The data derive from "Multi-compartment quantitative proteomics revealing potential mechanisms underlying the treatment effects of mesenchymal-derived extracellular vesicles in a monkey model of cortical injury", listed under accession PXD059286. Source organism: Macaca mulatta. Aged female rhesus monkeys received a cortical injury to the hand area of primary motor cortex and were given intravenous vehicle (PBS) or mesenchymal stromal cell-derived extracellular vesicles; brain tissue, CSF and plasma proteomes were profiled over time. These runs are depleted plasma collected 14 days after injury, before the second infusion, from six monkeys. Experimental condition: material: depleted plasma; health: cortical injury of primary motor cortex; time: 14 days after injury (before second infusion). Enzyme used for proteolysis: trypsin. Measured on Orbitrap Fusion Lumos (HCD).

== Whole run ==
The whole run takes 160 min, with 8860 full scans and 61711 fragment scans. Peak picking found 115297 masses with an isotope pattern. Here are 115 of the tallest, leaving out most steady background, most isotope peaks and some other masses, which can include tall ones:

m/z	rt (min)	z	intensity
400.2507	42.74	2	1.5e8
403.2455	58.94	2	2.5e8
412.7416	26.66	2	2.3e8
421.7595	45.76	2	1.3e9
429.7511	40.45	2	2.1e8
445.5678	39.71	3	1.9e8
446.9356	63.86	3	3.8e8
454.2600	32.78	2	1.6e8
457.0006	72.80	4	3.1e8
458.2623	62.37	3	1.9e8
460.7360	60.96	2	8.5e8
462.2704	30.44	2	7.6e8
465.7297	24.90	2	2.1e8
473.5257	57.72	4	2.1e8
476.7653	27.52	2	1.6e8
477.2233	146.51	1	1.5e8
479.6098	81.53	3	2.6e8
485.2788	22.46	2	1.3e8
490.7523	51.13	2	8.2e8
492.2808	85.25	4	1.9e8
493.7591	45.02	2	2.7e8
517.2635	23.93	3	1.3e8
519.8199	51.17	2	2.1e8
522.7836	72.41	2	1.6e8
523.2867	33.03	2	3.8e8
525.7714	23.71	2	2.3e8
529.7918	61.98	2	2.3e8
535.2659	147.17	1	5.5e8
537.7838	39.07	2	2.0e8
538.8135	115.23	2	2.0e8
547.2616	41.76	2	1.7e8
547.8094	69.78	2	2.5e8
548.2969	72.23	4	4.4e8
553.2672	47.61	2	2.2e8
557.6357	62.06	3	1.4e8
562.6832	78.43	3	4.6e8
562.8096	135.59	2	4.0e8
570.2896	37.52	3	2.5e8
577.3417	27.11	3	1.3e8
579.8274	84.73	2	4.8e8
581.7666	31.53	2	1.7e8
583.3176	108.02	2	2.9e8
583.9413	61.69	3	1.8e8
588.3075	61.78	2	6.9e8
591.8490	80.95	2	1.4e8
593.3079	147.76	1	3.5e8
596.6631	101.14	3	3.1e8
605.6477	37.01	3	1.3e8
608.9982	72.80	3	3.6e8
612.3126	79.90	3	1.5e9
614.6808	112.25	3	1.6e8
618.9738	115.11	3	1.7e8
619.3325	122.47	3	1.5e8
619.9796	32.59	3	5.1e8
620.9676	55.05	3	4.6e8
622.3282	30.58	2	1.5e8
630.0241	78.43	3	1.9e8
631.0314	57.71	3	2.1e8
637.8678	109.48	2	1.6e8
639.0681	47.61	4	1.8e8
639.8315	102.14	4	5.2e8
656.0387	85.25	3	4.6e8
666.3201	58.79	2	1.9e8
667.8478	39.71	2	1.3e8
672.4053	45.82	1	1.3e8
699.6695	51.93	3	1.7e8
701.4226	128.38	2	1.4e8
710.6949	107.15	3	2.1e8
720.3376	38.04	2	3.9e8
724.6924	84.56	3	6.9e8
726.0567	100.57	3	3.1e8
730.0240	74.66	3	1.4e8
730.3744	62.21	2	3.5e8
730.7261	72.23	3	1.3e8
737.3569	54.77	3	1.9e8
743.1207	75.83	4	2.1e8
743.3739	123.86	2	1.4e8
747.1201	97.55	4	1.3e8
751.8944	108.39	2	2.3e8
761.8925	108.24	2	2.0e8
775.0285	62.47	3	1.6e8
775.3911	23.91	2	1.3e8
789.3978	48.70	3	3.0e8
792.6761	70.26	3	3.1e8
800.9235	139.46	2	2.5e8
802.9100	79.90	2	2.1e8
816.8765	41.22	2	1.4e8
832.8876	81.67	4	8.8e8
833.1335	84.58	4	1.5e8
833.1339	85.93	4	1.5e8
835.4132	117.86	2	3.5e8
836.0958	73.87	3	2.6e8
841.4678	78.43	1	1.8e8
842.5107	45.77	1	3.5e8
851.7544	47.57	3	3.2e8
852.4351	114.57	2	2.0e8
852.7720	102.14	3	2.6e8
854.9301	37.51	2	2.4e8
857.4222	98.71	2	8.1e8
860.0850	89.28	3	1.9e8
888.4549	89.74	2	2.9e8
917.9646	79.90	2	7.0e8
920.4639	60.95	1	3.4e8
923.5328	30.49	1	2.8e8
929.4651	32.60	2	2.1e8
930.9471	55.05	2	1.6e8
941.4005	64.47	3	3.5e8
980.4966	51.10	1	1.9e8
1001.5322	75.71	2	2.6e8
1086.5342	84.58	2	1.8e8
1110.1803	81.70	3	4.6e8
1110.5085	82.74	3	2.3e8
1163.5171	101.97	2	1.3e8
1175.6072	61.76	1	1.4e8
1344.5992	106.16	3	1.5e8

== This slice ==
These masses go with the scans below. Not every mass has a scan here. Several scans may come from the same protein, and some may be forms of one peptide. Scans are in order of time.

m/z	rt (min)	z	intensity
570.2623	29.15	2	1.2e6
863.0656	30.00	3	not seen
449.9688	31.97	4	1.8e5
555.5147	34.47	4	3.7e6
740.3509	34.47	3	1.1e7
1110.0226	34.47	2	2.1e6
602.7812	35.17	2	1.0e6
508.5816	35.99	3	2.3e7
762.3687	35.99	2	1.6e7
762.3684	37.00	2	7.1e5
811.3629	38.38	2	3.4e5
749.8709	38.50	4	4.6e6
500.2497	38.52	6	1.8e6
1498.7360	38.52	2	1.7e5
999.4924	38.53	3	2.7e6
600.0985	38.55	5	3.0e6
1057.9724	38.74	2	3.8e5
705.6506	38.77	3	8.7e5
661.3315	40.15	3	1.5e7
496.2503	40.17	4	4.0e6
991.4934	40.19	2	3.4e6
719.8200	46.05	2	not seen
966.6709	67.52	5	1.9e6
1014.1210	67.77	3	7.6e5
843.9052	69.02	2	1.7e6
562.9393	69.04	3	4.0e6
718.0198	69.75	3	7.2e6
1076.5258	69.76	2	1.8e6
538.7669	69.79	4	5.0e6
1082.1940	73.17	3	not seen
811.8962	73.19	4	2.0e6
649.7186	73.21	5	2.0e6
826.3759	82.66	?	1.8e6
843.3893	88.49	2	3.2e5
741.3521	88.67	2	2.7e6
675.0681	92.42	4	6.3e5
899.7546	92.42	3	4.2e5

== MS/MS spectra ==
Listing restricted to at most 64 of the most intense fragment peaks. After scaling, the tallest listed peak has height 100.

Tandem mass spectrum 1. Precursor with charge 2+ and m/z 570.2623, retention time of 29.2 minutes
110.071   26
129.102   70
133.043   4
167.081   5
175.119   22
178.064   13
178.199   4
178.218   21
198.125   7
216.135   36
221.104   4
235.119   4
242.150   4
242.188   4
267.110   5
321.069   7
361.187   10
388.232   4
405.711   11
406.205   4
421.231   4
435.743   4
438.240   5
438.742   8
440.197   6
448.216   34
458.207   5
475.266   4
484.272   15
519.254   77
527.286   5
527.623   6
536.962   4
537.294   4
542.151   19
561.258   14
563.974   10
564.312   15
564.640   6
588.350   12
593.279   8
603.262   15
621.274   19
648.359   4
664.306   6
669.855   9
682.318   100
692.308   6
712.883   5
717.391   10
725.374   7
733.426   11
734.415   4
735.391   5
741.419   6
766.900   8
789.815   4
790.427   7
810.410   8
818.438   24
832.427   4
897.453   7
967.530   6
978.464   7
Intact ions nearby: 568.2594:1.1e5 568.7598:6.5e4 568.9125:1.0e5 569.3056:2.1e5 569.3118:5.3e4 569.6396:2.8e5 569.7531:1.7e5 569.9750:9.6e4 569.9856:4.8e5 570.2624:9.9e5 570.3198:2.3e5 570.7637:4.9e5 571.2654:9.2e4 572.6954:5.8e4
Peak labels:
m/z 175.119: y1+
m/z 361.187: y3+
m/z 448.216: y4+
m/z 519.254: y5+
m/z 682.318: y6+
m/z 810.410: y7+
m/z 405.711: y7++
m/z 897.453: y8+
m/z 458.207: b4+
m/z 621.274: b5+
m/z 692.308: b6+
m/z 664.306: y6-H2O+
m/z 440.197: b4-H2O+
m/z 603.262: b5-H2O+
m/z 593.279: a5+
m/z 561.258: parent-H2O++
m/z 198.125: int(SK-H2O)
m/z 216.135: int(SK)
Shortlist:
1) [Gln->pyro-Glu]-QMSKYASGER (prob. 99%)
Source protein: Complement factor H (CFH, H9H3P6)
Likely co-fragmented peptide: C[Carbamidomethyl]C[Carbamidomethyl]TESLVNR, 2+, precursor 569.75. Ions: b2+ 321.069, y3+ 388.232, y5+ 588.350, y6+ 717.391, y7+ 818.438, y8+ 978.464

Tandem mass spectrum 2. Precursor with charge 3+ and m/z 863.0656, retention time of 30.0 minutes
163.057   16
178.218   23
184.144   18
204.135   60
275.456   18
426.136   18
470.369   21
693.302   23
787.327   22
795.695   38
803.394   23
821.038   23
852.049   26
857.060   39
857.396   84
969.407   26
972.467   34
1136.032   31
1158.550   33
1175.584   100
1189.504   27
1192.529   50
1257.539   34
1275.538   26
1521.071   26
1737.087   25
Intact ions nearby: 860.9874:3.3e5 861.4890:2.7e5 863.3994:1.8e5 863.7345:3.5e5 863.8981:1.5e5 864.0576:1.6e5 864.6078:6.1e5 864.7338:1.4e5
Peak labels:
m/z 204.135: y2+
m/z 1175.584: y10+
m/z 1136.032: y20++
m/z 787.327: b6+
m/z 1275.538: b11+
m/z 1192.529: b20++
m/z 1158.550: y10-NH3+
m/z 1257.539: b11-H2O+
m/z 857.060: parent-H2O+++
m/z 857.396: parent-NH3+++
Shortlist:
1) C[Carbamidomethyl]RSGYYLSSNSHPLRTTC[Carbamidomethyl]QDGK (prob. 60%)
Source protein: Complement factor H (CFH, H9H3P6), if the peptide is right

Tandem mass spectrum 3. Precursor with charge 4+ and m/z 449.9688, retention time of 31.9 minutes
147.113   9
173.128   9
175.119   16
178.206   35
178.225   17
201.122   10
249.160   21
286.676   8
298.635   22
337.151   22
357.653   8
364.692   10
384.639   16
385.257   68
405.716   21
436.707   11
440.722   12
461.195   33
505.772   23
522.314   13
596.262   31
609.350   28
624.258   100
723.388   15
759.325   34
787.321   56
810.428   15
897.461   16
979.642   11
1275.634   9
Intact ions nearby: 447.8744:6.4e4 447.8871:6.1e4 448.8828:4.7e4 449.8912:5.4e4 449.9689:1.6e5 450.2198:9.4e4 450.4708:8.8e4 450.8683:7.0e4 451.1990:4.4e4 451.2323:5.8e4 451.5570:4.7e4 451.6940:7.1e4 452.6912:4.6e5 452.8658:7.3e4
Peak labels:
m/z 175.119: y1+
m/z 385.257: y3+
m/z 522.314: y4+
m/z 609.350: y5+
m/z 723.388: y6+
m/z 810.428: y7+
m/z 405.716: y7++
m/z 897.461: y8+
m/z 505.772: y9++
m/z 461.195: b4+
m/z 624.258: b5+
m/z 787.321: b6+
m/z 440.722: y8-NH3++
m/z 596.262: a5+
m/z 759.325: a6+
m/z 173.128: int(LS-CO)
m/z 201.122: int(LS)
Shortlist:
1) C[Carbamidomethyl]RSGYYLSSNSHPLR (prob. 99%)
Source protein: Complement factor H (CFH, H9H3P6)

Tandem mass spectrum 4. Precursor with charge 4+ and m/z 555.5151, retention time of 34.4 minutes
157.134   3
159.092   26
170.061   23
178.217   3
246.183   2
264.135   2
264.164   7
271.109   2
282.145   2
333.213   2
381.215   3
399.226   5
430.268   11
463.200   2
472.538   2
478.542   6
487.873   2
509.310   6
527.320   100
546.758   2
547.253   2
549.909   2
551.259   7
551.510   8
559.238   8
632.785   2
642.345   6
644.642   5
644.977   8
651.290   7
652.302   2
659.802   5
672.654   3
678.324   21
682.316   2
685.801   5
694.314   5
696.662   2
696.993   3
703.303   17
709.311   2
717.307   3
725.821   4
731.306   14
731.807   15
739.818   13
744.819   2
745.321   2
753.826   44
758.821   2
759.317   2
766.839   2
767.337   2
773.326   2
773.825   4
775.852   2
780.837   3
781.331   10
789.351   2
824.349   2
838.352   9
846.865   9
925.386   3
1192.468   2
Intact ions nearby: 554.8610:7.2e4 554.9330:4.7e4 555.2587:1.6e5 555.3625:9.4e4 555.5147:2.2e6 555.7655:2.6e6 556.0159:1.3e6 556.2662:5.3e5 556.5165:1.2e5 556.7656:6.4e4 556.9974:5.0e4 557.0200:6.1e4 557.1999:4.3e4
Peak labels:
m/z 246.183: y2+
m/z 333.213: y3+
m/z 430.268: y4+
m/z 527.320: y5+
m/z 264.164: y5++
m/z 642.345: y6+
m/z 644.642: y17+++
m/z 678.324: y18+++
m/z 659.802: b11++
m/z 739.818: b12++
m/z 789.351: b13++
m/z 846.865: b14++
m/z 509.310: y5-H2O+
m/z 651.290: b11-NH3++
m/z 731.306: b12-NH3++
m/z 780.837: b13-NH3++
m/z 838.352: b14-NH3++
m/z 551.259: parent-NH3++++
m/z 264.135: int(PPS-H2O)
m/z 282.145: int(PPS)
m/z 381.215: int(PPSV)
m/z 159.092: immonium W
m/z 551.510: parent-NH3++++ 13C
m/z 644.977: y17+++ 13C
m/z 731.807: b12-NH3++ 13C
Shortlist:
1) WTGRPTC[Carbamidomethyl]RDTSC[Carbamidomethyl]VDPPSVK (prob. 99%)
Source protein: Complement factor H (CFH, H9H3P6)

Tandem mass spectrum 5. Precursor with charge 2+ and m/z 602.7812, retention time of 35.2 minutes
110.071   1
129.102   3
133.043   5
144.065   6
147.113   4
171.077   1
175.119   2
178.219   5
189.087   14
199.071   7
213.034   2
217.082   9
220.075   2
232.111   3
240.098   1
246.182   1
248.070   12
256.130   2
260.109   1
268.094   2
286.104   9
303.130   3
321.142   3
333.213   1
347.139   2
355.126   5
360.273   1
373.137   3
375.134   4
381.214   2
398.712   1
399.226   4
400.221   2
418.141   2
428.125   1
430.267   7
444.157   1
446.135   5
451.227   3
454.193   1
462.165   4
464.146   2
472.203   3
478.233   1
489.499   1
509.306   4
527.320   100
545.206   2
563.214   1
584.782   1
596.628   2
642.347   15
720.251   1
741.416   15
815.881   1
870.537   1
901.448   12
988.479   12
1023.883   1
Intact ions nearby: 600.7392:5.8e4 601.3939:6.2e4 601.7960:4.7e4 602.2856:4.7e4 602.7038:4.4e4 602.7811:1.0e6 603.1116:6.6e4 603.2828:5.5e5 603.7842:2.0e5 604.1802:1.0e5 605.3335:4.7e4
Relative to scan 4, this peptide measures about 1014.48 Da lighter. The peaks in common include that scan's y2+, y3+, y4+, y5+ and y6+.
Peak labels:
m/z 147.113: y1+
m/z 246.182: y2+
m/z 333.213: y3+
m/z 430.267: y4+
m/z 527.320: y5+
m/z 642.347: y6+
m/z 741.416: y7+
m/z 901.448: y8+
m/z 451.227: y8++
m/z 988.479: y9+
m/z 217.082: b2+
m/z 464.146: b4+
m/z 563.214: b5+
m/z 129.102: y1-H2O+
m/z 509.306: y5-H2O+
m/z 199.071: b2-H2O+
m/z 286.104: b3-H2O+
m/z 446.135: b4-H2O+
m/z 545.206: b5-H2O+
m/z 189.087: a2+
m/z 220.075: int(SC[Carbamidomethyl]-CO)
m/z 232.111: int(C[Carbamidomethyl]V-CO)
m/z 248.070: int(SC[Carbamidomethyl])
m/z 260.109: int(C[Carbamidomethyl]V)
m/z 347.139: int(SC[Carbamidomethyl]V)
m/z 375.134: int(C[Carbamidomethyl]VD)
m/z 381.214: int(PPSV)
m/z 462.165: int(SC[Carbamidomethyl]VD)
m/z 133.043: immonium C(cam)
Shortlist:
1) DTSC[Carbamidomethyl]VDPPSVK (prob. 99%)
Source protein: Complement factor H (CFH, H9H3P6)

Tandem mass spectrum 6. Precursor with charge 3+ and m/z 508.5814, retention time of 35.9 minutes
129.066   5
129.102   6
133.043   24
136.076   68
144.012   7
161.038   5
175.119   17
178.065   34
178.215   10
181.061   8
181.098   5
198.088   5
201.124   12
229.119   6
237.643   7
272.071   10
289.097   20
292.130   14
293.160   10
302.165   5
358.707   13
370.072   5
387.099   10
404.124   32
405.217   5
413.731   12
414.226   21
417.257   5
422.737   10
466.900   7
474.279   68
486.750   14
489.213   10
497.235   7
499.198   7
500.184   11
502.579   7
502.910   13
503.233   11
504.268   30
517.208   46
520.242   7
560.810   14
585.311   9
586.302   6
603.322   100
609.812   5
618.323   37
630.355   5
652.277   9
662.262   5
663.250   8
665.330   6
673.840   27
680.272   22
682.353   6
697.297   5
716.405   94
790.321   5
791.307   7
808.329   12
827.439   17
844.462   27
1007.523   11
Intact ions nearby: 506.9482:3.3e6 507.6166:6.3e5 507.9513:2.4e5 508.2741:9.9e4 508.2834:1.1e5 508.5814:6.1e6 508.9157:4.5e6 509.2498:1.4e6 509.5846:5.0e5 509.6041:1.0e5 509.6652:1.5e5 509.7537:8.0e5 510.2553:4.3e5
Peak labels:
m/z 175.119: y1+
m/z 417.257: y3+
m/z 474.279: y4+
m/z 237.643: y4++
m/z 603.322: y5+
m/z 302.165: y5++
m/z 716.405: y6+
m/z 358.707: y6++
m/z 844.462: y7+
m/z 422.737: y7++
m/z 1007.523: y8+
m/z 504.268: y8++
m/z 560.810: y9++
m/z 618.323: y10++
m/z 682.353: y11++
m/z 289.097: b2+
m/z 404.124: b3+
m/z 517.208: b4+
m/z 680.272: b5+
m/z 808.329: b6+
m/z 585.311: y5-H2O+
m/z 293.160: y5-H2O++
m/z 827.439: y7-NH3+
m/z 413.731: y7-H2O++
m/z 414.226: y7-NH3++
m/z 609.812: y10-NH3++
m/z 673.840: y11-NH3++
m/z 272.071: b2-NH3+
m/z 387.099: b3-NH3+
m/z 499.198: b4-H2O+
m/z 500.184: b4-NH3+
m/z 662.262: b5-H2O+
m/z 663.250: b5-NH3+
m/z 790.321: b6-H2O+
m/z 791.307: b6-NH3+
m/z 133.043: a1+
m/z 489.213: a4+
m/z 652.277: a5+
m/z 502.579: parent-H2O+++
m/z 502.910: parent-NH3+++
m/z 201.124: int(DL-CO)
m/z 229.119: int(DL)
m/z 292.130: int(YQ)
m/z 405.217: int(LYQ)
m/z 520.242: int(QDLY)
m/z 136.076: immonium Y
Shortlist:
1) C[Carbamidomethyl]QDLYQLEGNKR (prob. 99%)
Source protein: Complement factor H (CFH, H9H3P6)

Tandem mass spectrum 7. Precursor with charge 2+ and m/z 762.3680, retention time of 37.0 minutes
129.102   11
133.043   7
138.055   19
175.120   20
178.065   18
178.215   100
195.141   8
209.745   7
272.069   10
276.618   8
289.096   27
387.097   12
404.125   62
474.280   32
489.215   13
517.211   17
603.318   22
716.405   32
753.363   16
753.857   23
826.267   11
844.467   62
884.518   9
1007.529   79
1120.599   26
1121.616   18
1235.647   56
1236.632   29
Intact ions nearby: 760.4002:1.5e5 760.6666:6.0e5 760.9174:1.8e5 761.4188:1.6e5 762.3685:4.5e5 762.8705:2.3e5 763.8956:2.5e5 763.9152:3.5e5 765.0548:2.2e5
Same neutral mass as scan 6, at another charge. The peaks in common include that scan's b3+, b4+, y1+, y4+, y5+, y6+, y7+ and y8+.
Peak labels:
m/z 175.120: y1+
m/z 474.280: y4+
m/z 603.318: y5+
m/z 716.405: y6+
m/z 844.467: y7+
m/z 1007.529: y8+
m/z 1120.599: y9+
m/z 1235.647: y10+
m/z 289.096: b2+
m/z 404.125: b3+
m/z 517.211: b4+
m/z 272.069: b2-NH3+
m/z 387.097: b3-NH3+
m/z 133.043: a1+
m/z 489.215: a4+
m/z 753.363: parent-H2O++
m/z 753.857: parent-NH3++
Shortlist:
1) C[Carbamidomethyl]QDLYQLEGNKR (prob. 99%)
Source protein: Complement factor H (CFH, H9H3P6)

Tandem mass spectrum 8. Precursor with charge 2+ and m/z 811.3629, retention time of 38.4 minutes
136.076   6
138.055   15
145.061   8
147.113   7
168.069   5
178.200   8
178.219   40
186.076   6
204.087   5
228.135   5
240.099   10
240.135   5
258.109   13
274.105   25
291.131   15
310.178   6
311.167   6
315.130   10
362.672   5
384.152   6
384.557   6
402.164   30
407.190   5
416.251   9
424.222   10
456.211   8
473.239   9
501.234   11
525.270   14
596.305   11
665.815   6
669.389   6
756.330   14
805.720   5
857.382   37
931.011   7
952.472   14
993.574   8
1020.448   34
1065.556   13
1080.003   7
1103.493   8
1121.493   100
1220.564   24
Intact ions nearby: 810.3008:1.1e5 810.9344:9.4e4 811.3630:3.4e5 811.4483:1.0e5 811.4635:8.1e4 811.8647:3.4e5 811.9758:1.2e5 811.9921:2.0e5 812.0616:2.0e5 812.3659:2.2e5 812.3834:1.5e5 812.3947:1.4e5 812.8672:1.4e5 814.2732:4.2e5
Peak labels:
m/z 147.113: y1+
m/z 310.178: y2+
m/z 424.222: y3+
m/z 525.270: y4+
m/z 596.305: y5+
m/z 756.330: y6+
m/z 857.382: y7+
m/z 1020.448: y8+
m/z 1121.493: y9+
m/z 1220.564: y10+
m/z 145.061: b2+
m/z 274.105: b3+
m/z 402.164: b4+
m/z 501.234: b5+
m/z 407.190: y3-NH3+
m/z 1103.493: y9-H2O+
m/z 665.815: y11-H2O++
m/z 384.152: b4-H2O+
m/z 473.239: a5+
m/z 228.135: int(QV)
m/z 240.099: int(EQ-H2O)
m/z 258.109: int(EQ)
m/z 315.130: int(GEQ)
m/z 136.076: immonium Y
Shortlist:
1) SGEQVTYTC[Carbamidomethyl]ATNYK (prob. 99%)
Source protein: Complement factor H (CFH, H9H3P6)

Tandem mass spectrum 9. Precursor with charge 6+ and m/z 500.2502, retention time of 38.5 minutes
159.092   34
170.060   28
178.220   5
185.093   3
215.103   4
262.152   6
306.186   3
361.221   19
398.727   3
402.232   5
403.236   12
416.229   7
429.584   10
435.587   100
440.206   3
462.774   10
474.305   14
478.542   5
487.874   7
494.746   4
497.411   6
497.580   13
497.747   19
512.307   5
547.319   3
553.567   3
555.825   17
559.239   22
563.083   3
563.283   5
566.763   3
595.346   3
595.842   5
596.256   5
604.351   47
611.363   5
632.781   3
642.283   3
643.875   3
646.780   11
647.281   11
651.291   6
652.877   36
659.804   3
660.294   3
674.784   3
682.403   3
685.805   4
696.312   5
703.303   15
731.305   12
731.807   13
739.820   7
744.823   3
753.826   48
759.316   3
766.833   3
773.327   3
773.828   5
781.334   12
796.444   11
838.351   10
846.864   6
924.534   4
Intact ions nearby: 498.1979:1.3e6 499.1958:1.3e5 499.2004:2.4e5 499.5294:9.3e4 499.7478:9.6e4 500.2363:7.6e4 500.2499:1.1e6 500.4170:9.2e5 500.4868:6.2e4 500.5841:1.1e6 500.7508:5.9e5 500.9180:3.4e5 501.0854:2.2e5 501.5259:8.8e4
Compared with scan 4, the neutral mass is about 777.43 Da heavier. Recurring here: scan 4's b11++, b12++ and b14++. Shifted by that mass, divided by the ion's charge: that scan's y5++ to 652.877 (y12++ here).
Peak labels:
m/z 262.152: y2+
m/z 361.221: y3+
m/z 474.305: y4+
m/z 611.363: y5+
m/z 306.186: y5++
m/z 682.403: y6+
m/z 796.444: y7+
m/z 398.727: y7++
m/z 924.534: y8+
m/z 462.774: y8++
m/z 512.307: y9++
m/z 555.825: y10++
m/z 604.351: y11++
m/z 403.236: y11+++
m/z 652.877: y12++
m/z 435.587: y12+++
m/z 659.804: b11++
m/z 440.206: b11+++
m/z 739.820: b12++
m/z 846.864: b14++
m/z 595.346: y11-H2O++
m/z 595.842: y11-NH3++
m/z 643.875: y12-H2O++
m/z 651.291: b11-NH3++
m/z 731.305: b12-NH3++
m/z 838.351: b14-NH3++
m/z 497.411: parent-NH3^6
m/z 185.093: int(PS)
m/z 215.103: int(VD)
m/z 159.092: immonium W
m/z 497.580: parent-NH3^6 13C
m/z 497.747: parent-NH3^6 13C2
m/z 731.807: b12-NH3++ 13C
Shortlist:
1) WTGRPTC[Carbamidomethyl]RDTSC[Carbamidomethyl]VDPPSVKNAHIVSR (prob. 99%)
Source protein: Complement factor H (CFH, H9H3P6)

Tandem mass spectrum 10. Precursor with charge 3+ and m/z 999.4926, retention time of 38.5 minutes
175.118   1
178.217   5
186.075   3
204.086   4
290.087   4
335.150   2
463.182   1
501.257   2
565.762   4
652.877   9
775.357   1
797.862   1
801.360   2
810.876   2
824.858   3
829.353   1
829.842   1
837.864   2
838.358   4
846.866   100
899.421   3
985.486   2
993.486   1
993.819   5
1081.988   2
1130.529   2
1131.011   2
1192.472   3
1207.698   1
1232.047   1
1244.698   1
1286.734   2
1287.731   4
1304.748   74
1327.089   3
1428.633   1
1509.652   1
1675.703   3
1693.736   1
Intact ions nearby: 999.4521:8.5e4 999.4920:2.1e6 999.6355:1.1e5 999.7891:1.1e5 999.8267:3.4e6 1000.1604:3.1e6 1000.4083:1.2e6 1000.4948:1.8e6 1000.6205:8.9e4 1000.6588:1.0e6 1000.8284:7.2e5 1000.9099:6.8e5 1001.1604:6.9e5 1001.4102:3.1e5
Compared with scan 4, the neutral mass is about 777.42 Da heavier. Recurring here: scan 4's b14++. Shifted by that mass, divided by the ion's charge: that scan's y4+ to 1207.698 (y11+ here), y5+ to 1304.748 (y12+ here), y5++ to 652.877 (y12++ here).
Peak labels:
m/z 175.118: y1+
m/z 1207.698: y11+
m/z 1304.748: y12+
m/z 652.877: y12++
m/z 501.257: b4+
m/z 1130.529: b9+
m/z 565.762: b9++
m/z 846.866: b14++
m/z 1286.734: y12-H2O+
m/z 1287.731: y12-NH3+
m/z 1675.703: b14-NH3+
m/z 837.864: b14-H2O++
m/z 838.358: b14-NH3++
m/z 993.486: parent-H2O+++
m/z 993.819: parent-NH3+++
Shortlist:
1) WTGRPTC[Carbamidomethyl]RDTSC[Carbamidomethyl]VDPPSVKNAHIVSR (prob. 60%)
Source protein: Complement factor H (CFH, H9H3P6), if the peptide is right

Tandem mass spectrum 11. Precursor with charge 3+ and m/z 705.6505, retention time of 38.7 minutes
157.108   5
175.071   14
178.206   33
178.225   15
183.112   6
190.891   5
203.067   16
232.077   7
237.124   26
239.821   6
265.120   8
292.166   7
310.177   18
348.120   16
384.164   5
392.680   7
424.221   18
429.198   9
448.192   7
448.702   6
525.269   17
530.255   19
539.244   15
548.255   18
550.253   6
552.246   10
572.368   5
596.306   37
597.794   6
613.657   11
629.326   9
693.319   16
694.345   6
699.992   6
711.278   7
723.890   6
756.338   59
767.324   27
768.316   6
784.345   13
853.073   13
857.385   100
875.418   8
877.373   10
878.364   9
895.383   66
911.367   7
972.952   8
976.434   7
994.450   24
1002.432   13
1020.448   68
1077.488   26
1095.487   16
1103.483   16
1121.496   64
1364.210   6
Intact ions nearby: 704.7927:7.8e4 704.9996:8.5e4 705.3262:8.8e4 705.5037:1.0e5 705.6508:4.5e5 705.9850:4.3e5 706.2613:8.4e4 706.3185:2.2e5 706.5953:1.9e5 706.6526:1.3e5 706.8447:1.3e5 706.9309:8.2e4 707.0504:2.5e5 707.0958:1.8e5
Against scan 8, the neutral mass is about 493.22 Da heavier. Shared peaks include that scan's y2+, y3+, y4+, y5+, y6+, y7+, y8+ and y9+. Moved by the same mass: scan 8's b3+ to 767.324 (b7+ here), b4+ to 895.383 (b8+ here), b5+ to 994.450 (b9+ here).
Peak labels:
m/z 310.177: y2+
m/z 424.221: y3+
m/z 525.269: y4+
m/z 596.306: y5+
m/z 756.338: y6+
m/z 857.385: y7+
m/z 429.198: y7++
m/z 1020.448: y8+
m/z 1121.496: y9+
m/z 875.418: y15++
m/z 203.067: b2+
m/z 767.324: b7+
m/z 384.164: b7++
m/z 895.383: b8+
m/z 448.192: b8++
m/z 994.450: b9+
m/z 548.255: b10++
m/z 292.166: y2-H2O+
m/z 1002.432: y8-H2O+
m/z 1103.483: y9-H2O+
m/z 552.246: y9-H2O++
m/z 348.120: b3-H2O+
m/z 877.373: b8-H2O+
m/z 976.434: b9-H2O+
m/z 1077.488: b10-H2O+
m/z 539.244: b10-H2O++
m/z 175.071: a2+
m/z 232.077: int(C[Carbamidomethyl]A)
m/z 237.124: int(TY-CO)
m/z 265.120: int(TY)
Shortlist:
1) DSYKSGEQVTYTC[Carbamidomethyl]ATNYK (prob. 99%)
Source protein: Complement factor H (CFH, H9H3P6)

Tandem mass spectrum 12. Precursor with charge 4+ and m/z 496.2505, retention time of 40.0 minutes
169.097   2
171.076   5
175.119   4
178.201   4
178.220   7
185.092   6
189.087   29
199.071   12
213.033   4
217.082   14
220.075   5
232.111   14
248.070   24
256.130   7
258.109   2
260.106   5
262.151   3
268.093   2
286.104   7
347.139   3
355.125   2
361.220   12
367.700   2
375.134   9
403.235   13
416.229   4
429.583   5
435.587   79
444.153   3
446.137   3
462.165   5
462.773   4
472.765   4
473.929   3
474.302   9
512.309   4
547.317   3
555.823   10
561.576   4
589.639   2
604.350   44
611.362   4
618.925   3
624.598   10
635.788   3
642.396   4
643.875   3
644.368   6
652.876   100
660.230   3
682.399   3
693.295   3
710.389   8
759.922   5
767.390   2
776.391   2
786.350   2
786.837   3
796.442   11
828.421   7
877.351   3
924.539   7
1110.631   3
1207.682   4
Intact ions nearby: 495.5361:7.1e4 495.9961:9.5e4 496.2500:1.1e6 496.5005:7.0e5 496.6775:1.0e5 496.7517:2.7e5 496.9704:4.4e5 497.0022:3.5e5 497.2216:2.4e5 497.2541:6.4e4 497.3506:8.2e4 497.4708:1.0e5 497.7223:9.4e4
Relative to scan 5, this peptide measures about 777.43 Da heavier. Recurring here: scan 5's b2+. Moved by the same mass: scan 5's y1+ to 924.539 (y8+ here), y3+ to 1110.631 (y10+ here), y4+ to 1207.682 (y11+ here).
Peak labels:
m/z 175.119: y1+
m/z 262.151: y2+
m/z 361.220: y3+
m/z 474.302: y4+
m/z 611.362: y5+
m/z 682.399: y6+
m/z 796.442: y7+
m/z 924.539: y8+
m/z 462.773: y8++
m/z 512.309: y9++
m/z 1110.631: y10+
m/z 555.823: y10++
m/z 1207.682: y11+
m/z 604.350: y11++
m/z 403.235: y11+++
m/z 652.876: y12++
m/z 435.587: y12+++
m/z 710.389: y13++
m/z 473.929: y13+++
m/z 759.922: y14++
m/z 217.082: b2+
m/z 643.875: y12-H2O++
m/z 644.368: y12-NH3++
m/z 199.071: b2-H2O+
m/z 286.104: b3-H2O+
m/z 446.137: b4-H2O+
m/z 660.230: b6-H2O+
m/z 189.087: a2+
m/z 185.092: int(PS)
m/z 220.075: int(SC[Carbamidomethyl]-CO)
m/z 232.111: int(C[Carbamidomethyl]V-CO)
m/z 248.070: int(SC[Carbamidomethyl])
m/z 260.106: int(C[Carbamidomethyl]V)
m/z 347.139: int(SC[Carbamidomethyl]V)
m/z 375.134: int(C[Carbamidomethyl]VD)
m/z 462.165: int(SC[Carbamidomethyl]VD)
Shortlist:
1) DTSC[Carbamidomethyl]VDPPSVKNAHIVSR (prob. 99%)
Source protein: Complement factor H (CFH, H9H3P6)

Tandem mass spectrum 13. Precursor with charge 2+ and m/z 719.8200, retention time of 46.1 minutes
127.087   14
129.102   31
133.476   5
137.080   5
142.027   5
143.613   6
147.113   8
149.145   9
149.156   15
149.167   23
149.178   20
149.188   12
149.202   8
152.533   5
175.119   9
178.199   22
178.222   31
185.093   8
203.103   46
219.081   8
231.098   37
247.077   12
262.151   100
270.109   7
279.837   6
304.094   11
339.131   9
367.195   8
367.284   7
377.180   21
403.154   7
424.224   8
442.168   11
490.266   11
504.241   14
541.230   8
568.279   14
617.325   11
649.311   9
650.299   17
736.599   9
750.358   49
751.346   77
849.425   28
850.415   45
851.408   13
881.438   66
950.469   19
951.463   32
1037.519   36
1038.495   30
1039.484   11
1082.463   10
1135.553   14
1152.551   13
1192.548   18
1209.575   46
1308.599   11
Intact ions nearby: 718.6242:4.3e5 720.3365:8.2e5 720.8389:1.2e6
Peak labels:
m/z 175.119: y1+
m/z 262.151: y2+
m/z 377.180: y3+
m/z 490.266: y4+
m/z 650.299: y5+
m/z 751.346: y6+
m/z 850.415: y7+
m/z 951.463: y8+
m/z 1038.495: y9+
m/z 1135.553: y10+
m/z 568.279: y10++
m/z 247.077: b2+
m/z 304.094: b3+
m/z 219.081: a2+
m/z 270.109: int(DGP)
Shortlist:
1) MDGPSTVTC[Carbamidomethyl]IN[Deamidated]SR (prob. 99%)
Source protein: Complement factor H (CFH, H9H3P6)

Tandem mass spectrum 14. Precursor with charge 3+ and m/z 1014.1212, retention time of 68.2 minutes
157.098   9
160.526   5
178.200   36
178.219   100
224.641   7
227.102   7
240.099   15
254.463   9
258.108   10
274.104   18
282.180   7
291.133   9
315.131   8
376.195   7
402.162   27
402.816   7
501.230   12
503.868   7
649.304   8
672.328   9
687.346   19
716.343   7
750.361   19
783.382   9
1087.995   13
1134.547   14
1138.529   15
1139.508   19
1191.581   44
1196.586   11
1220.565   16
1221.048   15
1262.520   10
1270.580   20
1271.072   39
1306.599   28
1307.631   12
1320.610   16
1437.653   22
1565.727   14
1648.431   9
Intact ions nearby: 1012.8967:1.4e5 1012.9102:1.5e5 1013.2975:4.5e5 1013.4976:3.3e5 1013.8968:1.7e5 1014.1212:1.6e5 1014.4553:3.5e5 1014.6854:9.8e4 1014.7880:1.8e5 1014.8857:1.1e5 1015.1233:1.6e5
Against scan 8, the neutral mass is about 1418.63 Da heavier. Shared peaks include scan 8's b3+, b4+ and b5+. Shifted by that mass: scan 8's y1+ to 1565.727 (y14+ here).
Peak labels:
m/z 376.195: y3+
m/z 649.304: y5+
m/z 750.361: y6+
m/z 1134.547: y10+
m/z 1191.581: y11+
m/z 1306.599: y12+
m/z 1437.653: y13+
m/z 1565.727: y14+
m/z 783.382: y14++
m/z 1087.995: y19++
m/z 1138.529: y20++
m/z 1270.580: y22++
m/z 274.104: b3+
m/z 402.162: b4+
m/z 501.230: b5+
m/z 315.131: int(GEQ)
m/z 1271.072: y22++ 13C
Shortlist:
1) SGEQVTYTC[Carbamidomethyl]ATNYKMDGPSTVTC[Carbamidomethyl]INSR (prob. 99%)
Source protein: Complement factor H (CFH, H9H3P6)

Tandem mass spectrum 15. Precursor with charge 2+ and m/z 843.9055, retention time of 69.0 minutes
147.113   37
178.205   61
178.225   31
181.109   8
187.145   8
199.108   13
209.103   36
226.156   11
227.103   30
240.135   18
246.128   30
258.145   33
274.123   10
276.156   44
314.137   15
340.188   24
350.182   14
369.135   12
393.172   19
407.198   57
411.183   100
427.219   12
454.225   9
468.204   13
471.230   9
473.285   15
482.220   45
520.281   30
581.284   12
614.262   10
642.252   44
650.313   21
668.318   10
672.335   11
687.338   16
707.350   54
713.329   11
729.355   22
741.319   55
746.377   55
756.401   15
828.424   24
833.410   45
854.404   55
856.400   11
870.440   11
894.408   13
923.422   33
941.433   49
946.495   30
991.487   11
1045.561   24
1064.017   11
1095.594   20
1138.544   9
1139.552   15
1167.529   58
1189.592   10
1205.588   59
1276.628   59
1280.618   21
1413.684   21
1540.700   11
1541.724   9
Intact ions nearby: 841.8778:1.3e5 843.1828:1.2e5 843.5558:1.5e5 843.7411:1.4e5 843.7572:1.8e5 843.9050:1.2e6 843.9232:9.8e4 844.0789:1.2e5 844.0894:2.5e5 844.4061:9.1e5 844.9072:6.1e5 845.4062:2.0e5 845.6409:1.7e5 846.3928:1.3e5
Peak labels:
m/z 147.113: y1+
m/z 276.156: y2+
m/z 407.198: y3+
m/z 520.281: y4+
m/z 746.377: y6+
m/z 833.410: y7+
m/z 946.495: y8+
m/z 1045.561: y9+
m/z 1205.588: y10+
m/z 1276.628: y11+
m/z 1413.684: y12+
m/z 707.350: y12++
m/z 274.123: b2+
m/z 411.183: b3+
m/z 482.220: b4+
m/z 642.252: b5+
m/z 741.319: b6+
m/z 854.404: b7+
m/z 941.433: b8+
m/z 1167.529: b10+
m/z 1280.618: b11+
m/z 1540.700: b13+
m/z 258.145: y2-H2O+
m/z 729.355: y6-NH3+
m/z 393.172: b3-H2O+
m/z 923.422: b8-H2O+
m/z 246.128: a2+
m/z 454.225: a4+
m/z 713.329: a6+
m/z 181.109: int(HA-CO)
m/z 199.108: int(PE-CO)
m/z 209.103: int(HA)
m/z 227.103: int(PE)
m/z 314.137: int(SPE)
m/z 340.188: int(PEI)
m/z 369.135: int(HAC[Carbamidomethyl])
m/z 427.219: int(ISPE)
m/z 468.204: int(HAC[Carbamidomethyl]V)
m/z 471.230: int(PEIM)
Shortlist:
1) C[Carbamidomethyl]LHAC[Carbamidomethyl]VISPEIMEK (prob. 99%)
Source protein: Complement factor H (CFH, H9H3P6)

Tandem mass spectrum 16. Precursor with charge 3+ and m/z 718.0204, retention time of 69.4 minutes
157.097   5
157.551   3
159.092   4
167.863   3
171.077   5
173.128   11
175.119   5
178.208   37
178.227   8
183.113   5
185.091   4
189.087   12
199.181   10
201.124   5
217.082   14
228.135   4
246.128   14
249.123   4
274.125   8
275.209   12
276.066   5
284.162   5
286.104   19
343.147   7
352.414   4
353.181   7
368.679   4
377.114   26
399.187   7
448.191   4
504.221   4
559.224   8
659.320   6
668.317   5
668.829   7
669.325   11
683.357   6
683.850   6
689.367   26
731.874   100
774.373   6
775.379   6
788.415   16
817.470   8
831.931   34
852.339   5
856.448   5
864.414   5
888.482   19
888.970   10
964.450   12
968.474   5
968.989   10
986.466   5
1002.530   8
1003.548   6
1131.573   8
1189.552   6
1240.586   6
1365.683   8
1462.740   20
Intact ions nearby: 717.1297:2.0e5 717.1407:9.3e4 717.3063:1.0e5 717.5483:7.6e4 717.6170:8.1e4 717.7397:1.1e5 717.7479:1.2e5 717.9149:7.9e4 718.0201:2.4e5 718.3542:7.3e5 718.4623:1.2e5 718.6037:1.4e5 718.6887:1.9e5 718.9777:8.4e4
Peak labels:
m/z 275.209: y2+
m/z 689.367: y6+
m/z 817.470: y7+
m/z 1002.530: y9+
m/z 1131.573: y10+
m/z 1365.683: y12+
m/z 683.357: y12++
m/z 1462.740: y13+
m/z 731.874: y13++
m/z 788.415: y14++
m/z 831.931: y15++
m/z 968.474: y17++
m/z 217.082: b2+
m/z 377.114: b3+
m/z 559.224: b5-H2O+
m/z 189.087: a2+
m/z 157.097: int(PS-CO)
m/z 173.128: int(LS-CO)
m/z 183.113: int(LS-H2O)
m/z 185.091: int(PS)
m/z 201.124: int(LS)
m/z 246.128: int(C[Carbamidomethyl]L-CO)
m/z 274.125: int(C[Carbamidomethyl]L)
m/z 276.066: int(DC[Carbamidomethyl])
Shortlist:
1) TDC[Carbamidomethyl]LSLPSFENAKPMGEKK (prob. 99%)
Source protein: Complement factor H (CFH, H9H3P6)

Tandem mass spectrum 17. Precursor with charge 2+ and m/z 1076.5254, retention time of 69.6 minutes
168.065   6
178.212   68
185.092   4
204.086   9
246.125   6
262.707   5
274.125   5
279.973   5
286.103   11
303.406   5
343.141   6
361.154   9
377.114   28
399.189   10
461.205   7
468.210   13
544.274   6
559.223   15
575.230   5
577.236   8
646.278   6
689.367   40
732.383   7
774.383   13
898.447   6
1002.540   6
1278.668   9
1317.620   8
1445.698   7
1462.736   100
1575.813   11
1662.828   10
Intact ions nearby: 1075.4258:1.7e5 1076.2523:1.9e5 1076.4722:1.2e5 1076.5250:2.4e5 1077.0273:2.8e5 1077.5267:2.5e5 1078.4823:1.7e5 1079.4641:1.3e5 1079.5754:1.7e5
The same neutral mass as scan 16, at another charge and at about the same time. Shared peaks include scan 16's b3+, y6+, y9+ and y13+.
Peak labels:
m/z 689.367: y6+
m/z 1002.540: y9+
m/z 1278.668: y11+
m/z 1462.736: y13+
m/z 1575.813: y14+
m/z 1662.828: y15+
m/z 377.114: b3+
m/z 577.236: b5+
m/z 559.223: b5-H2O+
m/z 1445.698: b13-H2O+
m/z 185.092: int(PS)
m/z 246.125: int(C[Carbamidomethyl]L-CO)
m/z 274.125: int(C[Carbamidomethyl]L)
m/z 343.141: int(C[Carbamidomethyl]LS-H2O)
m/z 361.154: int(C[Carbamidomethyl]LS)
m/z 461.205: int(PSFE)
Shortlist:
1) TDC[Carbamidomethyl]LSLPSFENAKPMGEKK (prob. 90%)
Source protein: Complement factor H (CFH, H9H3P6)

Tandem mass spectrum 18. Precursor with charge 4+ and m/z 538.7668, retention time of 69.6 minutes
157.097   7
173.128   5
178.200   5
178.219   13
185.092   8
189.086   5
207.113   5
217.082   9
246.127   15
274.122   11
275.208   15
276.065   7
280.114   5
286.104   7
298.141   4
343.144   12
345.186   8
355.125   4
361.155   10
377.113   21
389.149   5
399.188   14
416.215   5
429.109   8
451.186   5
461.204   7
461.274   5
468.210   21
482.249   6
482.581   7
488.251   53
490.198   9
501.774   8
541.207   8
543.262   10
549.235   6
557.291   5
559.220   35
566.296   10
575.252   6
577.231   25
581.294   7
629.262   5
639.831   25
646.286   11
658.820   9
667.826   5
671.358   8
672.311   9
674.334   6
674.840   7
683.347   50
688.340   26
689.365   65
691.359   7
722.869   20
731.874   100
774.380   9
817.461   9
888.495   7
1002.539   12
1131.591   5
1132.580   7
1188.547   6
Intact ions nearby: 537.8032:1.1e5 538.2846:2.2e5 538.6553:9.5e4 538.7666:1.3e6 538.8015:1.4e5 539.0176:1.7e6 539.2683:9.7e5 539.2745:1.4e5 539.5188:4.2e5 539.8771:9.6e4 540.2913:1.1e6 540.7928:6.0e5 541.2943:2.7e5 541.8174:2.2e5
Same neutral mass as scan 16, at another charge and at about the same time. Shared peaks include scan 16's b3+, y2+, y6+, y7+, y9+, y10+, y12++ and y13++.
Peak labels:
m/z 275.208: y2+
m/z 461.274: y4+
m/z 689.365: y6+
m/z 345.186: y6++
m/z 817.461: y7+
m/z 888.495: y8+
m/z 1002.539: y9+
m/z 501.774: y9++
m/z 1131.591: y10+
m/z 566.296: y10++
m/z 639.831: y11++
m/z 683.347: y12++
m/z 731.874: y13++
m/z 488.251: y13+++
m/z 217.082: b2+
m/z 377.113: b3+
m/z 490.198: b4+
m/z 577.231: b5+
m/z 671.358: y6-H2O+
m/z 557.291: y10-H2O++
m/z 674.334: y12-H2O++
m/z 674.840: y12-NH3++
m/z 722.869: y13-H2O++
m/z 559.220: b5-H2O+
m/z 672.311: b6-H2O+
m/z 189.086: a2+
m/z 549.235: a5+
m/z 157.097: int(PS-CO)
m/z 185.092: int(PS)
m/z 246.127: int(C[Carbamidomethyl]L-CO)
m/z 274.122: int(C[Carbamidomethyl]L)
m/z 276.065: int(DC[Carbamidomethyl])
m/z 343.144: int(C[Carbamidomethyl]LS-H2O)
m/z 361.155: int(C[Carbamidomethyl]LS)
m/z 389.149: int(DC[Carbamidomethyl]L)
m/z 461.204: int(PSFE)
m/z 543.262: int(PMGEK)
m/z 646.286: int(PSFENA)
Shortlist:
1) TDC[Carbamidomethyl]LSLPSFENAKPMGEKK (prob. 99%)
Source protein: Complement factor H (CFH, H9H3P6)

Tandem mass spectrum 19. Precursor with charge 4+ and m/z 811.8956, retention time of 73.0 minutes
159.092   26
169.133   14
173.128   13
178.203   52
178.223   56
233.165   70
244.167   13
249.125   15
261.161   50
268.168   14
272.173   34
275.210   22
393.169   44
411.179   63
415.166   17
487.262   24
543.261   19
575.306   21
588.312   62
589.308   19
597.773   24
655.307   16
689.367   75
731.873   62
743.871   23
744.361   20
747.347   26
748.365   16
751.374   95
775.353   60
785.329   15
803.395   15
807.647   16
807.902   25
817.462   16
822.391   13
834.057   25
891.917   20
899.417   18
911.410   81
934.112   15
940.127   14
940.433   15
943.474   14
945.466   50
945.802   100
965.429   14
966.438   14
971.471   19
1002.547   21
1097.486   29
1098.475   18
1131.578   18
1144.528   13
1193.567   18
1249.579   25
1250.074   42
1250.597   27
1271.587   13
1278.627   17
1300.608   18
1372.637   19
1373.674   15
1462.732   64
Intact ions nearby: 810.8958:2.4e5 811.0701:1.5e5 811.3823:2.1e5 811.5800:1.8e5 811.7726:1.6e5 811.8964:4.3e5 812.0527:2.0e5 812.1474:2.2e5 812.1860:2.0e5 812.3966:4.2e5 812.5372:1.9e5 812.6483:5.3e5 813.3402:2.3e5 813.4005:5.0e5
Relative to scan 16, the neutral mass is about 1092.51 Da heavier. Recurring here: scan 16's y2+, y6+, y7+, y9+, y10+, y13+ and y13++.
Peak labels:
m/z 275.210: y2+
m/z 689.367: y6+
m/z 817.462: y7+
m/z 1002.547: y9+
m/z 1131.578: y10+
m/z 1278.627: y11+
m/z 1462.732: y13+
m/z 731.873: y13++
m/z 945.466: y25+++
m/z 411.179: b3+
m/z 965.429: b8+
m/z 655.307: b11++
m/z 891.917: b15++
m/z 940.433: b16++
m/z 393.169: b3-H2O+
m/z 807.647: parent-NH3++++
m/z 415.166: int(PMGE)
m/z 543.261: int(PMGEK)
m/z 159.092: immonium W
m/z 807.902: parent-NH3++++ 13C
m/z 945.802: y25+++ 13C
m/z 966.438: b8+ 13C
Shortlist:
1) WSHPPSC[Carbamidomethyl]IKTDC[Carbamidomethyl]LSLPSFENAKPMGEKK (prob. 90%)
Source protein: Complement factor H (CFH, H9H3P6)

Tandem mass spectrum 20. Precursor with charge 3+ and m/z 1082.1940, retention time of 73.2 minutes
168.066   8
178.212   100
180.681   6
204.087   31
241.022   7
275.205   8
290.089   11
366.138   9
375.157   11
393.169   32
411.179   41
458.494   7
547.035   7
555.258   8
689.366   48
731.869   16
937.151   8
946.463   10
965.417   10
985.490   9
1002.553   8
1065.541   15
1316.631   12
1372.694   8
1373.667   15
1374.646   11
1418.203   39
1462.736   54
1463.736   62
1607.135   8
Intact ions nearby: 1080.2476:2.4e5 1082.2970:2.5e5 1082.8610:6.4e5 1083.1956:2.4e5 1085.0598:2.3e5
The same neutral mass as scan 19, in a different charge state and at about the same time. The peaks in common include that scan's b3+, b8+, y2+, y6+, y9+, y13+ and y13++.
Peak labels:
m/z 275.205: y2+
m/z 689.366: y6+
m/z 1002.553: y9+
m/z 1462.736: y13+
m/z 731.869: y13++
m/z 411.179: b3+
m/z 965.417: b8+
m/z 393.169: b3-H2O+
m/z 555.258: int(PPSC[Carbamidomethyl]I)
m/z 1463.736: y13+ 13C
Shortlist:
1) WSHPPSC[Carbamidomethyl]IKTDC[Carbamidomethyl]LSLPSFENAKPMGEKK (prob. 60%)
Source protein: Complement factor H (CFH, H9H3P6), if the peptide is right

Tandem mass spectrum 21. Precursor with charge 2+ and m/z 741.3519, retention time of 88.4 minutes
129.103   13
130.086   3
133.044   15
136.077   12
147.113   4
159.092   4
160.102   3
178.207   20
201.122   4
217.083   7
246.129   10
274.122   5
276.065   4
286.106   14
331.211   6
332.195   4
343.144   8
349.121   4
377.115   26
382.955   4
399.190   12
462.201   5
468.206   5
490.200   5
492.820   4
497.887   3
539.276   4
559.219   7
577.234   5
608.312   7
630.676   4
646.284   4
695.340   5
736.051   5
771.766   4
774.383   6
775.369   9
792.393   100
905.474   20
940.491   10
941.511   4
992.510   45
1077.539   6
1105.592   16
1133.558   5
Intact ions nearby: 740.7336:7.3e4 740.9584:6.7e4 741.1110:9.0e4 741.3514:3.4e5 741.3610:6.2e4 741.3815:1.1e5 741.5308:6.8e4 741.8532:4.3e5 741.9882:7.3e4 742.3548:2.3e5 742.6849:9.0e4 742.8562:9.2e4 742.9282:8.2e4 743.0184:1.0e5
Against scan 17, the neutral mass is about 670.35 Da lighter. Recurring here: that scan's b3+ and b5+. Shifted by that mass: scan 17's y9+ to 332.195 (y3+ here), y11+ to 608.312 (y5+ here), y13+ to 792.393 (y7+ here), y14+ to 905.474 (y8+ here).
Peak labels:
m/z 147.113: y1+
m/z 332.195: y3+
m/z 608.312: y5+
m/z 695.340: y6+
m/z 792.393: y7+
m/z 905.474: y8+
m/z 992.510: y9+
m/z 1105.592: y10+
m/z 217.083: b2+
m/z 377.115: b3+
m/z 490.200: b4+
m/z 577.234: b5+
m/z 129.103: y1-H2O+
m/z 130.086: y1-NH3+
m/z 201.122: y2-NH3+
m/z 774.383: y7-H2O+
m/z 775.369: y7-NH3+
m/z 559.219: b5-H2O+
m/z 349.121: a3+
m/z 462.201: a4+
m/z 246.129: int(C[Carbamidomethyl]L-CO)
m/z 274.122: int(C[Carbamidomethyl]L)
m/z 276.065: int(DC[Carbamidomethyl])
m/z 646.284: int(PSFENA)
m/z 133.044: immonium C(cam)
Shortlist:
1) TDC[Carbamidomethyl]LSLPSFENAK (prob. 99%)
Source protein: Complement factor H (CFH, H9H3P6)

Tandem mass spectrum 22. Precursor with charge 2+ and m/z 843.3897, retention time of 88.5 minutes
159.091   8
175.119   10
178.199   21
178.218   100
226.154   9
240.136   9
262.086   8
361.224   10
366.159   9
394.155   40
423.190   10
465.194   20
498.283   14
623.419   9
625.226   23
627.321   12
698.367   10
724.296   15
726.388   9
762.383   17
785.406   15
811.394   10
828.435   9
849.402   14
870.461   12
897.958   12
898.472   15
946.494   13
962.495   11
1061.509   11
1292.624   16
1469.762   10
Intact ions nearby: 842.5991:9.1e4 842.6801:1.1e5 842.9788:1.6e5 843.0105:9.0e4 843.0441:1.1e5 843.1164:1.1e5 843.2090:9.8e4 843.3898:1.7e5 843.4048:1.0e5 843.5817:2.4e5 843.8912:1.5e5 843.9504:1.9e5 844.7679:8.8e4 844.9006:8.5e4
Peak labels:
m/z 423.190: y3+
m/z 762.383: y6+
m/z 849.402: y7+
m/z 962.495: y8+
m/z 1292.624: y11+
m/z 394.155: b3+
m/z 465.194: b4+
m/z 625.226: b5+
m/z 724.296: b6+
m/z 785.406: y7-CH4SO+
m/z 366.159: a3+
m/z 811.394: parent-CH4SO++
Shortlist:
1) C[Pyro-carbamidomethyl]LHAC[Carbamidomethyl]VISPEIM[Oxidation]EK (prob. 70%)
Source protein: Complement factor H (CFH, H9H3P6), if the peptide is right

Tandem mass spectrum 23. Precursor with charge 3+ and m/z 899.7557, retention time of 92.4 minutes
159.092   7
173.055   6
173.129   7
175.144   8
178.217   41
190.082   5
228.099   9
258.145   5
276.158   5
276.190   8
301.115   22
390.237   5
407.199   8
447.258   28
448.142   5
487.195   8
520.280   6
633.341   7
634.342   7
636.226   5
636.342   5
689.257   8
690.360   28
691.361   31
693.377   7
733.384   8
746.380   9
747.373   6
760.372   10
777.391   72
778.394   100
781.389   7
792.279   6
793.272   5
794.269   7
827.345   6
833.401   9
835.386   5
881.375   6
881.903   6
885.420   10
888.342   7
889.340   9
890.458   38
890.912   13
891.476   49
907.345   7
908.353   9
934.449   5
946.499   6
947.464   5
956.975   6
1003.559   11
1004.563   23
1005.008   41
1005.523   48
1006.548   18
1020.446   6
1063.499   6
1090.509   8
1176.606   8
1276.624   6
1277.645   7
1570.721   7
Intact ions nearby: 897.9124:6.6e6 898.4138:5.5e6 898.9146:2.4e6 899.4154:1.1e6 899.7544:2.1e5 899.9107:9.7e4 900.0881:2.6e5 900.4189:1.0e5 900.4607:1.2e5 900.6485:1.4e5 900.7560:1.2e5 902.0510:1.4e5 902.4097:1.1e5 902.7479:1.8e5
Relative to scan 15, the neutral mass is about 1010.45 Da heavier. Recurring here: that scan's y2+, y3+, y4+, y6+, y7+, y8+ and y11+.
Peak labels:
m/z 276.158: y2+
m/z 407.199: y3+
m/z 520.280: y4+
m/z 746.380: y6+
m/z 833.401: y7+
m/z 946.499: y8+
m/z 1276.624: y11+
m/z 1005.008: y17++
m/z 173.055: b2+
m/z 301.115: b3+
m/z 487.195: b4+
m/z 689.257: b6+
m/z 258.145: y2-H2O+
m/z 835.386: y14-NH3++
m/z 947.464: y16-H2O++
m/z 159.092: immonium W
Shortlist:
1) N[Deamidated]GQWSDPPKC[Carbamidomethyl]LHAC[Carbamidomethyl]VISPEIMEK (prob. 98%)
Source protein: Complement factor H (CFH, H9H3P6)

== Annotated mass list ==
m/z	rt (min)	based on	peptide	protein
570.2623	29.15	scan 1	[Gln->pyro-Glu]-QMSKYASGER	CFH
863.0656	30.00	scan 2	C[Carbamidomethyl]RSGYYLSSNSHPLRTTC[Carbamidomethyl]QDGK (uncertain)	CFH, if the peptide is right
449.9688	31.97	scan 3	C[Carbamidomethyl]RSGYYLSSNSHPLR	CFH
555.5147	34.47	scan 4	WTGRPTC[Carbamidomethyl]RDTSC[Carbamidomethyl]VDPPSVK	CFH
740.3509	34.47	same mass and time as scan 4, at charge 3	WTGRPTC[Carbamidomethyl]RDTSC[Carbamidomethyl]VDPPSVK	CFH
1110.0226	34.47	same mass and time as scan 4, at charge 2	WTGRPTC[Carbamidomethyl]RDTSC[Carbamidomethyl]VDPPSVK	CFH
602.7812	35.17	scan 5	DTSC[Carbamidomethyl]VDPPSVK	CFH
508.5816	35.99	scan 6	C[Carbamidomethyl]QDLYQLEGNKR	CFH
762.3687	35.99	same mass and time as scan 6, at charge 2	C[Carbamidomethyl]QDLYQLEGNKR	CFH
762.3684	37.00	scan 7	C[Carbamidomethyl]QDLYQLEGNKR	CFH
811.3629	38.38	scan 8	SGEQVTYTC[Carbamidomethyl]ATNYK	CFH
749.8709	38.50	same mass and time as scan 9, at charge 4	WTGRPTC[Carbamidomethyl]RDTSC[Carbamidomethyl]VDPPSVKNAHIVSR	CFH
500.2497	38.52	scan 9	WTGRPTC[Carbamidomethyl]RDTSC[Carbamidomethyl]VDPPSVKNAHIVSR	CFH
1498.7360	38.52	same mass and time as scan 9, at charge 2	WTGRPTC[Carbamidomethyl]RDTSC[Carbamidomethyl]VDPPSVKNAHIVSR	CFH
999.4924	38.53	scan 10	WTGRPTC[Carbamidomethyl]RDTSC[Carbamidomethyl]VDPPSVKNAHIVSR (uncertain)	CFH, if the peptide is right
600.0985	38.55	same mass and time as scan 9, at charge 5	WTGRPTC[Carbamidomethyl]RDTSC[Carbamidomethyl]VDPPSVKNAHIVSR	CFH
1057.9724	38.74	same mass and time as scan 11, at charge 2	DSYKSGEQVTYTC[Carbamidomethyl]ATNYK	CFH
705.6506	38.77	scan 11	DSYKSGEQVTYTC[Carbamidomethyl]ATNYK	CFH
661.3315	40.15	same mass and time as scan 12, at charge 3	DTSC[Carbamidomethyl]VDPPSVKNAHIVSR	CFH
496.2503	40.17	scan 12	DTSC[Carbamidomethyl]VDPPSVKNAHIVSR	CFH
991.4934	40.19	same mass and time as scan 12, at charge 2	DTSC[Carbamidomethyl]VDPPSVKNAHIVSR	CFH
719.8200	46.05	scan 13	MDGPSTVTC[Carbamidomethyl]IN[Deamidated]SR	CFH
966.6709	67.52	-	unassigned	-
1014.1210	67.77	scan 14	SGEQVTYTC[Carbamidomethyl]ATNYKMDGPSTVTC[Carbamidomethyl]INSR	CFH
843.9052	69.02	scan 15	C[Carbamidomethyl]LHAC[Carbamidomethyl]VISPEIMEK	CFH
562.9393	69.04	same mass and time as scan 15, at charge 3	C[Carbamidomethyl]LHAC[Carbamidomethyl]VISPEIMEK	CFH
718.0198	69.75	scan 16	TDC[Carbamidomethyl]LSLPSFENAKPMGEKK	CFH
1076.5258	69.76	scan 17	TDC[Carbamidomethyl]LSLPSFENAKPMGEKK	CFH
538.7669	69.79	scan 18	TDC[Carbamidomethyl]LSLPSFENAKPMGEKK	CFH
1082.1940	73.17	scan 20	WSHPPSC[Carbamidomethyl]IKTDC[Carbamidomethyl]LSLPSFENAKPMGEKK (uncertain)	CFH, if the peptide is right
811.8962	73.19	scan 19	WSHPPSC[Carbamidomethyl]IKTDC[Carbamidomethyl]LSLPSFENAKPMGEKK	CFH
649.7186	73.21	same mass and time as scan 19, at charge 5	WSHPPSC[Carbamidomethyl]IKTDC[Carbamidomethyl]LSLPSFENAKPMGEKK	CFH
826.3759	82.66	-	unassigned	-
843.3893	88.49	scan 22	C[Pyro-carbamidomethyl]LHAC[Carbamidomethyl]VISPEIM[Oxidation]EK (uncertain)	CFH, if the peptide is right
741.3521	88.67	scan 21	TDC[Carbamidomethyl]LSLPSFENAK	CFH
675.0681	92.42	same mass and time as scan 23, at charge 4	N[Deamidated]GQWSDPPKC[Carbamidomethyl]LHAC[Carbamidomethyl]VISPEIMEK	CFH
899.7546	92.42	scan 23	N[Deamidated]GQWSDPPKC[Carbamidomethyl]LHAC[Carbamidomethyl]VISPEIMEK	CFH

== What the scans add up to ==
- Scans 1, 3, 4, 5, 6, 7, 8, 9, 11, 12, 13, 14, 15, 16, 17, 18, 19, 21 and 23: 16 peptides of Complement factor H (CFH, H9H3P6). These scans cover residues 978-1072, 1138-1149, 1154-1176 and 1201-1215 of its 1235 residues. Scans 2, 10, 20 and 22 may belong here too.